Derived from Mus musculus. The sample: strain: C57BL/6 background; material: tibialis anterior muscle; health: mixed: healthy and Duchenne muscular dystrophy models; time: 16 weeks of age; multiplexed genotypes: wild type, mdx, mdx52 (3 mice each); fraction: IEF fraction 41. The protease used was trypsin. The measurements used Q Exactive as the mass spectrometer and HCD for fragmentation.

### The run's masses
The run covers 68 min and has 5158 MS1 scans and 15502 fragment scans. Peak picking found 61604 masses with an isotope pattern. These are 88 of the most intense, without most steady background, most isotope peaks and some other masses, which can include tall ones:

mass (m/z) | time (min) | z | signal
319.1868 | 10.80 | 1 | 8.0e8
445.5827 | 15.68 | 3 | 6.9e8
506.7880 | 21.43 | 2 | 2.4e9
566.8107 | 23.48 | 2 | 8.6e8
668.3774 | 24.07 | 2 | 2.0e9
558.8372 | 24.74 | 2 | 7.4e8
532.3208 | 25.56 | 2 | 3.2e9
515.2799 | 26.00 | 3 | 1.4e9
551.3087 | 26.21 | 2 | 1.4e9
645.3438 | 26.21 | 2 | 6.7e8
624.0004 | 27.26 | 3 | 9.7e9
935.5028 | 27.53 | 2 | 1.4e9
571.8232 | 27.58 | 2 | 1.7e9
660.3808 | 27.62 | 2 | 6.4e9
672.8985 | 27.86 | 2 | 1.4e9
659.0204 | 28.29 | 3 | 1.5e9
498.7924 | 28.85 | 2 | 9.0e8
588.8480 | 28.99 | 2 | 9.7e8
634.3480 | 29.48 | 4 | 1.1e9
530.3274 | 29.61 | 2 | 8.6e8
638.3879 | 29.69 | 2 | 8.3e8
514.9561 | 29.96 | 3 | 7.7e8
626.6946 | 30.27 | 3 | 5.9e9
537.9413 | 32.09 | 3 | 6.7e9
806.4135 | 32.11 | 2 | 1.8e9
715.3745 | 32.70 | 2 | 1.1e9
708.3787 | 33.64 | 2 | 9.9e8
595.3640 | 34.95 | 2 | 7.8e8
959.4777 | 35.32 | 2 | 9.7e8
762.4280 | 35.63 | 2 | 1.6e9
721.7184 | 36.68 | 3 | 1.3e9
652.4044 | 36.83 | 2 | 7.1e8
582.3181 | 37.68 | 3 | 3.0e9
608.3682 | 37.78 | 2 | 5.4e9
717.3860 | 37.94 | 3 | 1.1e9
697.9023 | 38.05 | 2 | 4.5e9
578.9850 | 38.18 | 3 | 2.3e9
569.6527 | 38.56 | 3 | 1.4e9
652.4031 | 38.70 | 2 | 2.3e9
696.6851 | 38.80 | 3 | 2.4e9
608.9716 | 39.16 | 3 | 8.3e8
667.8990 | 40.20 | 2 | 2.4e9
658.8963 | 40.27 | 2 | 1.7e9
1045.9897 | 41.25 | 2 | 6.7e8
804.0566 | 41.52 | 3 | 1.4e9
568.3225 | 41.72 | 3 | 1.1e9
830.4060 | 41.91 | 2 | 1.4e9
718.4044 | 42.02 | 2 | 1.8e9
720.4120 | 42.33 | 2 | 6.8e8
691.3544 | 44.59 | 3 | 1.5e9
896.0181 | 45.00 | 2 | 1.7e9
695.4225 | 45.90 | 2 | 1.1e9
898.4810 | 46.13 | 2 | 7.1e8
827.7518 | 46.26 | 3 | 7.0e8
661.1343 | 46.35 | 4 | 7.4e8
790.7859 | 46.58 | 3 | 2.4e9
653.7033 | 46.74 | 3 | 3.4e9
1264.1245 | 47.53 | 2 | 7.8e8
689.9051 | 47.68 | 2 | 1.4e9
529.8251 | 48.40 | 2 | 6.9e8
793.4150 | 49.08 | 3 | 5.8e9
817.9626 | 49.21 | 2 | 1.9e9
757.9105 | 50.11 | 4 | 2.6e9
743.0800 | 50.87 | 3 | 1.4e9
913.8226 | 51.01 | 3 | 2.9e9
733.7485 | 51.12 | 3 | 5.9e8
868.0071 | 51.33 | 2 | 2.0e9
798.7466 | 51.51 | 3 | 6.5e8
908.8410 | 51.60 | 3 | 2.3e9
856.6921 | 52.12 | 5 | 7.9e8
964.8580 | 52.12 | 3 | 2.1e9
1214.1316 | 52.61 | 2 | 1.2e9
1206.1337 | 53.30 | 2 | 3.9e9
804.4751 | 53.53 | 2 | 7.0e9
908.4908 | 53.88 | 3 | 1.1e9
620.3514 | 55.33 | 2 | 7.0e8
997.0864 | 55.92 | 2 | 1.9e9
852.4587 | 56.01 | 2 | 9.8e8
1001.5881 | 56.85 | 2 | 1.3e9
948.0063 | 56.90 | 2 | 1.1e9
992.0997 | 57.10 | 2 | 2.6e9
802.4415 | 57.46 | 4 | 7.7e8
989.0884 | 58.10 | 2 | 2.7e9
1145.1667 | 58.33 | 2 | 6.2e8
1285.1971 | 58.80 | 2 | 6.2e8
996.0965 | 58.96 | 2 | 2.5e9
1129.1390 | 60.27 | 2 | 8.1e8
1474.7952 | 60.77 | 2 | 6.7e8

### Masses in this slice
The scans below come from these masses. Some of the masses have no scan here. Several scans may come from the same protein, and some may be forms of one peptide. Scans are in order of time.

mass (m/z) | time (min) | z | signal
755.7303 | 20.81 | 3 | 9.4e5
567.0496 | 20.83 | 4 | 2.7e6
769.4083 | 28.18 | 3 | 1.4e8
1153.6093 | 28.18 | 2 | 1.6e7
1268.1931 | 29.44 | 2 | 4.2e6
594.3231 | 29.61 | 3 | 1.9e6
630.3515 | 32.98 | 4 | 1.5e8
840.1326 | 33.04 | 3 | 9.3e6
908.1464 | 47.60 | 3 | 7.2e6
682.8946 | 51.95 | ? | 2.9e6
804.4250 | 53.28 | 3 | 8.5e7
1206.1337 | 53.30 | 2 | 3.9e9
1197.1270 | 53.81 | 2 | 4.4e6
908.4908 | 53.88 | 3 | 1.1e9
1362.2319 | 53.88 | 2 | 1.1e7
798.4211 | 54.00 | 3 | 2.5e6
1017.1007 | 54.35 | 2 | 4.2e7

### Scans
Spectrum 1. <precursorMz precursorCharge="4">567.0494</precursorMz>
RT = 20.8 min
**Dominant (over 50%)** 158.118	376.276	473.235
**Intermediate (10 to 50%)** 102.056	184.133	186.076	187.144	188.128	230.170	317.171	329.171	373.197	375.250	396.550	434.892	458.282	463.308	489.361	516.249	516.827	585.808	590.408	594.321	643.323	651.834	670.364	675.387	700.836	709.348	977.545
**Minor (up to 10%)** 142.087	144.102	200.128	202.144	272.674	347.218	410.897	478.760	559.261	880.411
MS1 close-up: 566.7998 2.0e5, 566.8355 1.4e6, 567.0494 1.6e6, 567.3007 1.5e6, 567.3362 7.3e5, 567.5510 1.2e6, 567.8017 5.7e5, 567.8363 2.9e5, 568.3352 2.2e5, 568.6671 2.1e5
Peaks accounted for: {"E immonium": 102.056, "intact tag": 230.170, "y(1)": 376.276, "b(9)+++": 396.550, "b(10)+++": 434.892, "b(11)+++": 473.235, "b(7)-NH3++": 478.760, "y(2)": 489.361, "b(12)+++": 516.249, "b(13)+++": 559.261, "b(9)-NH3++": 585.808, "y(3)": 590.408, "b(9)++": 594.321, "b(10)-NH3++": 643.323, "b(10)++": 651.834, "b(11)-NH3++": 700.836, "b(11)++": 709.348}
Peptide: [+229.1629]-RGETSGRVDDN[+0.9840]EETIK[+229.1629] (probable)

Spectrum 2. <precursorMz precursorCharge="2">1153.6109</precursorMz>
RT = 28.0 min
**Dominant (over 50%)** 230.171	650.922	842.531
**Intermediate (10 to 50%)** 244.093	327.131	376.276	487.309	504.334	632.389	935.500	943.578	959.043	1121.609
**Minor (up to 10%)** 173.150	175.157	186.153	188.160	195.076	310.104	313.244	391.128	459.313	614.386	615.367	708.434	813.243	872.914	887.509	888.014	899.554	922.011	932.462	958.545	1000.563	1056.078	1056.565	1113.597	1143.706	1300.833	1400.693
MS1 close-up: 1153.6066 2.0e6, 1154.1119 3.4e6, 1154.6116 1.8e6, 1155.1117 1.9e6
Peaks accounted for: {"intact tag": 230.171, "b(2)": 244.093, "b(3)-CH4SO": 327.131, "y(1)": 376.276, "b(3)": 391.128, "int. K[+229.1629]T": 459.313, "y(2)-NH3": 487.309, "y(2)": 504.334, "y(3)-H2O": 614.386, "y(3)-NH3": 615.367, "y(3)": 632.389, "y(8)++": 708.434, "y(5)": 842.531, "y(11)++": 887.509, "y(11)++ 13C": 888.014, "y(6)": 943.578, "y(13)++": 958.545, "precursor-CH4SO++": 1121.609, "y(7)": 1300.833, "b(11)-CH4SO": 1400.693}
Peptide: DQM[+15.9949]AATEQDK[+229.1629]TPLQQK[+229.1629] (confident)

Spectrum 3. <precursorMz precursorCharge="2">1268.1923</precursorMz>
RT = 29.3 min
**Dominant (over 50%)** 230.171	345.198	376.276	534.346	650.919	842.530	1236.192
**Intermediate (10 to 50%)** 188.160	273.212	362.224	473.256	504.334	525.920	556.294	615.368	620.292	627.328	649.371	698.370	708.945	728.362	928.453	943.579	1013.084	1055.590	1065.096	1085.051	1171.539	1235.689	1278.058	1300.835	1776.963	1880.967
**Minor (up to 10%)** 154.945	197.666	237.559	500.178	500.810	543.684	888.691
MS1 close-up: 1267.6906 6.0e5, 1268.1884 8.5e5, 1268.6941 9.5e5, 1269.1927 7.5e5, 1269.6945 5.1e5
Relative to scan 2, this peptide measures about 229.16 Da heavier. The peaks in common include scan 2's y(1), y(2), y(5), y(6) and y(7). Moved by the same mass: scan 2's b(2) to 473.256, b(3) to 620.292.
Peaks accounted for: {"intact tag": 230.171, "b(1)": 345.198, "y(1)": 376.276, "b(2)": 473.256, "y(2)": 504.334, "b(3)-CH4SO": 556.294, "y(3)-NH3": 615.368, "b(3)": 620.292, "b(4)-CH4SO": 627.328, "b(5)-CH4SO": 698.370, "y(5)": 842.530, "b(7)-CH4SO": 928.453, "y(6)": 943.579, "b(9)-CH4SO": 1171.539, "precursor-CH4SO++": 1236.192, "y(7)": 1300.835}
Peptide: [+229.1629]-DQM[+15.9949]AATEQDK[+229.1629]TPLQQK[+229.1629] (confident)

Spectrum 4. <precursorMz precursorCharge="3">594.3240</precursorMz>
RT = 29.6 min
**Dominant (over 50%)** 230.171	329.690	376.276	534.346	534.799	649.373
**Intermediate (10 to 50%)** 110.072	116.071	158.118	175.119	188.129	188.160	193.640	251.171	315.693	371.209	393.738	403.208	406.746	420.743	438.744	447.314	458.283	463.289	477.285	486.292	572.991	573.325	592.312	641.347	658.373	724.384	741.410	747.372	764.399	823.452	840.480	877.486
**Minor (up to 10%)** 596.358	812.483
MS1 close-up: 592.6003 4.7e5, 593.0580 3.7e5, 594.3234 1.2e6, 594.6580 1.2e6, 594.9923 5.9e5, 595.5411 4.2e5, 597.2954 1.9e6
Peaks accounted for: {"b(1)++": 193.640, "intact tag": 230.171, "b(3)++": 329.690, "y(1)": 376.276, "b(4)++": 403.208, "y(2)": 447.314, "y(3)": 534.346, "precursor-CH4SO+++": 572.991, "precursor-CH4SO+++ 13C": 573.325, "b(3)-NH3": 641.347, "y(4)": 649.373, "b(3)": 658.373, "b(4)-CH4SO": 741.410, "y(5)-NH3": 747.372, "y(5)": 764.399, "b(5)-CH4SO": 840.480, "y(6)": 877.486}
Peptide: [+229.1629]-RE[+14.0157]EM[+15.9949]VLDDSAK[+229.1629] (possible) / [+229.1629]-REE[+14.0157]M[+15.9949]VLDDSAK[+229.1629] (possible)
Same sequence; the site is what is uncertain.

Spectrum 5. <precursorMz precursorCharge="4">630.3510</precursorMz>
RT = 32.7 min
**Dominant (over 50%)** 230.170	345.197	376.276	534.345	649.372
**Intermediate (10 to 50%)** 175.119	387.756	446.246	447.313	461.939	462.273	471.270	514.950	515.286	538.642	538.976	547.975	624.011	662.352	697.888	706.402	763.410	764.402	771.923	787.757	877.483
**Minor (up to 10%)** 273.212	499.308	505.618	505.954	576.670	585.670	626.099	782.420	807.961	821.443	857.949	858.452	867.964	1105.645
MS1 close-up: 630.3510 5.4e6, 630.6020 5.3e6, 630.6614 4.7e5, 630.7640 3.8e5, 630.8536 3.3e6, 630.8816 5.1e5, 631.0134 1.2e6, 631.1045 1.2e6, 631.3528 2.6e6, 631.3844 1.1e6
Peaks accounted for: {"intact tag": 230.170, "b(1)": 345.197, "y(1)": 376.276, "b(2)": 446.246, "y(2)": 447.313, "b(8)+++": 471.270, "b(5)++": 499.308, "b(9)+++": 514.950, "b(9)+++ 13C": 515.286, "y(3)": 534.345, "b(10)+++": 547.975, "b(11)+++": 585.670, "b(12)+++": 624.011, "precursor-NH3++++": 626.099, "y(4)": 649.372, "b(13)+++": 662.352, "b(8)-NH3++": 697.888, "b(8)++": 706.402, "b(9)-NH3++": 763.410, "y(5)": 764.402, "b(9)++": 771.923, "y(6)": 877.483}
Peptide: [+229.1629]-DTPPK[+229.1629]REEMVLDDSAK[+229.1629] (confident)

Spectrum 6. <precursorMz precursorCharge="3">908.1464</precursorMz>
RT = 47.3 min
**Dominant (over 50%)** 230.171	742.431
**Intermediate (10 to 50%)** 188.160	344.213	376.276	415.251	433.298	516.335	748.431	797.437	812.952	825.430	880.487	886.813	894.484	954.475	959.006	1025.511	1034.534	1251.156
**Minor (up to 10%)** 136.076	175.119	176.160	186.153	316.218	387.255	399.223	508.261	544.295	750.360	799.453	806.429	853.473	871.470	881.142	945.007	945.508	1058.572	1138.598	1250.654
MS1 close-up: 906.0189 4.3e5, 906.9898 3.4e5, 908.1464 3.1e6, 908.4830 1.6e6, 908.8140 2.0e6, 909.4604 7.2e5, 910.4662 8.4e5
Peaks accounted for: {"Y immonium": 136.076, "intact tag": 230.171, "a(1)": 316.218, "b(1)": 344.213, "y(1)": 376.276, "a(2)": 387.255, "b(2)": 415.251, "y(2)": 433.298, "y(3)-CH4SO": 516.335, "b(3)": 544.295, "y(5)-CH4SO": 742.431, "b(10)++": 748.431, "a(6)": 797.437, "y(5)": 806.429, "b(11)++": 812.952, "b(6)": 825.430, "y(6)-CH4SO": 871.470, "precursor-CH4SO+++": 886.813, "b(12)++": 894.484, "b(7)": 954.475, "b(13)++": 959.006, "b(8)": 1025.511, "y(7)-CH4SO": 1034.534, "b(9)": 1138.598}
Peptide: [+229.1629]-NAEN[-17.0265]AIEALK[+229.1629]EYEPEM[+15.9949]GK[+229.1629] (likely) / [+229.1629]-NAEN[-17.0265]AIEALK[+229.1629]EYEP[+15.9949]EMGK[+229.1629] (unlikely)
Same sequence; the site is what is uncertain.

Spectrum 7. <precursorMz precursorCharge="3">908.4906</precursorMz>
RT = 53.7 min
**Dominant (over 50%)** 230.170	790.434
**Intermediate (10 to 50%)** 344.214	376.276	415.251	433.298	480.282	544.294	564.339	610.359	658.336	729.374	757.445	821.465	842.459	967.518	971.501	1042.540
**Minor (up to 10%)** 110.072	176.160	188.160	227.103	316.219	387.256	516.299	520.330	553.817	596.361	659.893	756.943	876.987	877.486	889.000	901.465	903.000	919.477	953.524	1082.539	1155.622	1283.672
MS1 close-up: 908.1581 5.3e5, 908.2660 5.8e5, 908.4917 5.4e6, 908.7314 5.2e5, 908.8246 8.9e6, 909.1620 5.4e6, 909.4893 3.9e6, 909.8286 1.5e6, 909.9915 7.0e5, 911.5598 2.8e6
Peaks accounted for: {"int. EP": 227.103, "intact tag": 230.170, "a(1)": 316.219, "b(1)": 344.214, "y(1)": 376.276, "a(2)": 387.256, "b(2)": 415.251, "y(2)": 433.298, "a(3)": 516.299, "b(3)": 544.294, "y(3)": 564.339, "b(4)": 658.336, "b(5)": 729.374, "b(10)++": 756.943, "b(10)++ 13C": 757.445, "y(5)": 790.434, "b(11)++": 821.465, "b(6)": 842.459, "y(11)++": 876.987, "y(11)++ 13C": 877.486, "y(6)-H2O": 901.465, "b(12)++": 903.000, "y(6)": 919.477, "b(13)++": 967.518, "b(7)": 971.501, "b(8)": 1042.540, "y(7)": 1082.539, "b(9)": 1155.622}
Peptide: [+229.1629]-NAENAIEALK[+229.1629]EYEPEMGK[+229.1629] (confident)

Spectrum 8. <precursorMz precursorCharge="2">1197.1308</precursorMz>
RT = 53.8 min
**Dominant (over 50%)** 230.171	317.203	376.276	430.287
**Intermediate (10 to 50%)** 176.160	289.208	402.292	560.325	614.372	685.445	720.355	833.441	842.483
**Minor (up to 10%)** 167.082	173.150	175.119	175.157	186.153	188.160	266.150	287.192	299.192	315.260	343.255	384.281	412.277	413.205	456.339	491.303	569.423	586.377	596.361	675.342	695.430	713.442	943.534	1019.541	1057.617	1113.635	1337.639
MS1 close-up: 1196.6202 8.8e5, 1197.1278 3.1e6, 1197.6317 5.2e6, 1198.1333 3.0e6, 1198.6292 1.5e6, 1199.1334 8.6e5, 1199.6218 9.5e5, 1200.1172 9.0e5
Peaks accounted for: {"intact tag": 230.171, "a(1)": 289.208, "b(1)": 317.203, "y(1)": 376.276, "a(2)": 402.292, "b(2)-H2O": 412.277, "int. PSVE": 413.205, "b(2)": 430.287, "y(2)": 491.303, "y(3)": 560.325, "a(4)": 586.377, "b(4)-H2O": 596.361, "b(4)": 614.372, "a(5)": 685.445, "b(5)-H2O": 695.430, "b(5)": 713.442, "y(4)": 720.355, "y(5)": 833.441, "b(6)": 842.483, "b(7)": 943.534, "y(7)": 1019.541, "b(9)": 1113.635, "y(10)": 1337.639}
Peptide: [+229.1629]-SLPSVETLGC[+57.0215]TSVIC[+57.0215]S[-18.0106]DK[+229.1629] (likely) / [+229.1629]-SLPSVETLGC[+57.0215]TSVIC[+57.0215]SD[-18.0106]K[+229.1629] (unlikely)
Same sequence; the site is what is uncertain.

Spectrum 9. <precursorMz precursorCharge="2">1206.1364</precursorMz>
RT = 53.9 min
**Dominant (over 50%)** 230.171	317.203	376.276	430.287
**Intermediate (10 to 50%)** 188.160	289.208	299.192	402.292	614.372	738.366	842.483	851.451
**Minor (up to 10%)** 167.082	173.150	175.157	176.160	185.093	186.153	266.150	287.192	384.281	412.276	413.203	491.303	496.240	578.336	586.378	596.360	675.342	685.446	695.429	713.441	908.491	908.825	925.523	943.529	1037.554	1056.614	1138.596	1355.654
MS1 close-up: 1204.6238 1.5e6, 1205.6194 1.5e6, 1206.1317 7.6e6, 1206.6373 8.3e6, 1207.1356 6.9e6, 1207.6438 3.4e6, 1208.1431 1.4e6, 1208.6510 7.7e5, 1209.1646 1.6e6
Peaks accounted for: {"int. PS-H2O": 167.082, "int. PS": 185.093, "intact tag": 230.171, "a(1)": 289.208, "b(1)": 317.203, "y(1)": 376.276, "a(2)": 402.292, "b(2)-H2O": 412.276, "int. PSVE": 413.203, "b(2)": 430.287, "y(2)": 491.303, "y(3)": 578.336, "a(4)": 586.378, "b(4)-H2O": 596.360, "b(4)": 614.372, "a(5)": 685.446, "b(5)-H2O": 695.429, "b(5)": 713.441, "y(4)": 738.366, "b(6)": 842.483, "y(5)": 851.451, "b(7)-H2O": 925.523, "b(7)": 943.529, "y(7)": 1037.554, "b(8)": 1056.614, "y(8)": 1138.596, "y(10)": 1355.654}
Peptide: [+229.1629]-SLPSVETLGC[+57.0215]TSVIC[+57.0215]SDK[+229.1629] (confident)

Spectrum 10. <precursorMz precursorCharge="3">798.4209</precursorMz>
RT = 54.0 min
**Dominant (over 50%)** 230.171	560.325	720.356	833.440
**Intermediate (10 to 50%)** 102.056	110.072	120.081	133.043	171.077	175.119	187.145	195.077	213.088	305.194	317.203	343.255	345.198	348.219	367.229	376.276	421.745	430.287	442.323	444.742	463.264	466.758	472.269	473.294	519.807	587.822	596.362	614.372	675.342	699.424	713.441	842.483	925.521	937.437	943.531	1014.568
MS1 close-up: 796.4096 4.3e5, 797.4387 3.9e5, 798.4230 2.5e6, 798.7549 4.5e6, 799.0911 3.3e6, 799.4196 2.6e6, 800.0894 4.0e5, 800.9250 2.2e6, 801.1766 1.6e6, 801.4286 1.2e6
Relative to scan 9, the neutral mass is about 18.02 Da lighter. The peaks in common include scan 9's b(1), b(2), b(4), b(5), b(6), b(7) and y(1). Moved by the same mass: that scan's y(2) to 473.294, y(3) to 560.325, y(4) to 720.356, y(5) to 833.440.
Peaks accounted for: {"E immonium": 102.056, "C(cam) immonium": 133.043, "intact tag": 230.171, "b(1)": 317.203, "y(1)": 376.276, "b(2)": 430.287, "y(6)++": 466.758, "y(2)": 473.294, "y(3)": 560.325, "b(4)-H2O": 596.362, "b(4)": 614.372, "b(5)": 713.441, "y(4)": 720.356, "y(5)": 833.440, "b(6)": 842.483, "b(7)-H2O": 925.521, "b(7)": 943.531}
Peptide: [+229.1629]-SLPSVETLGC[+57.0215]TSVIC[+57.0215]SD[-18.0106]K[+229.1629] (probable)

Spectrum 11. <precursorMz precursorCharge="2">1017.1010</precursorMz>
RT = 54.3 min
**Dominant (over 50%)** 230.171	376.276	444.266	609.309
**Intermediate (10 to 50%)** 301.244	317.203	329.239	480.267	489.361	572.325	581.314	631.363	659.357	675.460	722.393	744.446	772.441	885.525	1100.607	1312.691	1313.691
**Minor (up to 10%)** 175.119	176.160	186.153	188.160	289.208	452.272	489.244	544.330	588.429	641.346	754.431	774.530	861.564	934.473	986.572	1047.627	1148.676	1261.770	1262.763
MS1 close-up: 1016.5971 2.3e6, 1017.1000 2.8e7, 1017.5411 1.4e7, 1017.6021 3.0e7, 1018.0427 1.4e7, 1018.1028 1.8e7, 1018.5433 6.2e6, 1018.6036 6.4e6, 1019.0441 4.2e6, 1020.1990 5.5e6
Peaks accounted for: {"intact tag": 230.171, "a(1)": 301.244, "b(1)": 329.239, "y(1)": 376.276, "b(2)": 444.266, "y(2)": 489.361, "a(3)": 544.330, "b(3)": 572.325, "y(3)": 588.429, "a(4)": 631.363, "b(4)-H2O": 641.346, "b(4)": 659.357, "y(4)": 675.460, "a(5)": 744.446, "b(5)-H2O": 754.431, "b(5)": 772.441, "y(5)": 774.530, "y(6)": 861.564, "b(6)": 885.525, "b(7)": 986.572, "y(8)": 1047.627, "y(9)": 1148.676, "y(10)": 1261.770, "y(10) 13C": 1262.763}
Peptide: [+229.1629]-VDQSILTGESVSVIK[+229.1629] (confident)

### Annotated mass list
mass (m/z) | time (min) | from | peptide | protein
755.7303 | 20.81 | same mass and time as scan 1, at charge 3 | [+229.1629]-RGETSGRVDDN[+0.9840]EETIK[+229.1629] | Ak1
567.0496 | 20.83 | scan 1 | [+229.1629]-RGETSGRVDDN[+0.9840]EETIK[+229.1629] | Ak1
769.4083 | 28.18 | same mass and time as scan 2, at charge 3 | DQM[+15.9949]AATEQDK[+229.1629]TPLQQK[+229.1629] | Atp2a1
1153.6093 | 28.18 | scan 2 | DQM[+15.9949]AATEQDK[+229.1629]TPLQQK[+229.1629] | Atp2a1
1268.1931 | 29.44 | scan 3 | [+229.1629]-DQM[+15.9949]AATEQDK[+229.1629]TPLQQK[+229.1629] | Atp2a1
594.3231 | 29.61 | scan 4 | [+229.1629]-RE[+14.0157]EM[+15.9949]VLDDSAK[+229.1629] (site uncertain) | Atp2a1
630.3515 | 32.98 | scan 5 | [+229.1629]-DTPPK[+229.1629]REEMVLDDSAK[+229.1629] | Atp2a1
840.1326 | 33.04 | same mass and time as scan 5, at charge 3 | [+229.1629]-DTPPK[+229.1629]REEMVLDDSAK[+229.1629] | Atp2a1
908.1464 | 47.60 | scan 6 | [+229.1629]-NAEN[-17.0265]AIEALK[+229.1629]EYEPEM[+15.9949]GK[+229.1629] (uncertain) | Atp2a1 (or a close relative), if the peptide is right
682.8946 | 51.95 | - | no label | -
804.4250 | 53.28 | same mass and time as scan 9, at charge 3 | [+229.1629]-SLPSVETLGC[+57.0215]TSVIC[+57.0215]SDK[+229.1629] | Atp2a1 (or a close relative)
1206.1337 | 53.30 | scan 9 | [+229.1629]-SLPSVETLGC[+57.0215]TSVIC[+57.0215]SDK[+229.1629] | Atp2a1 (or a close relative)
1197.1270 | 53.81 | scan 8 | [+229.1629]-SLPSVETLGC[+57.0215]TSVIC[+57.0215]S[-18.0106]DK[+229.1629] (site uncertain) | Atp2a1 (or a close relative)
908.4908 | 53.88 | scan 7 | [+229.1629]-NAENAIEALK[+229.1629]EYEPEMGK[+229.1629] | Atp2a1 (or a close relative)
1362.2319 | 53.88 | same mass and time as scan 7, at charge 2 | [+229.1629]-NAENAIEALK[+229.1629]EYEPEMGK[+229.1629] | Atp2a1 (or a close relative)
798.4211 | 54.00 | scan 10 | [+229.1629]-SLPSVETLGC[+57.0215]TSVIC[+57.0215]SD[-18.0106]K[+229.1629] | Atp2a1 (or a close relative)
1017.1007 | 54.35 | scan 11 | [+229.1629]-VDQSILTGESVSVIK[+229.1629] | Atp2a1 (or a close relative)

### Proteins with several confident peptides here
- Scans 2, 3, 4, 5, 7, 8, 9, 10 and 11: 6 peptides of Sarcoplasmic/endoplasmic reticulum calcium ATPase 1 (Atp2a1, Q8R429). These scans cover residues 111-128, 175-189, 237-252, 335-352 and 568-583 of its 994 residues. 3 of the peptides could also come from a close relative. Scan 6 may belong here too.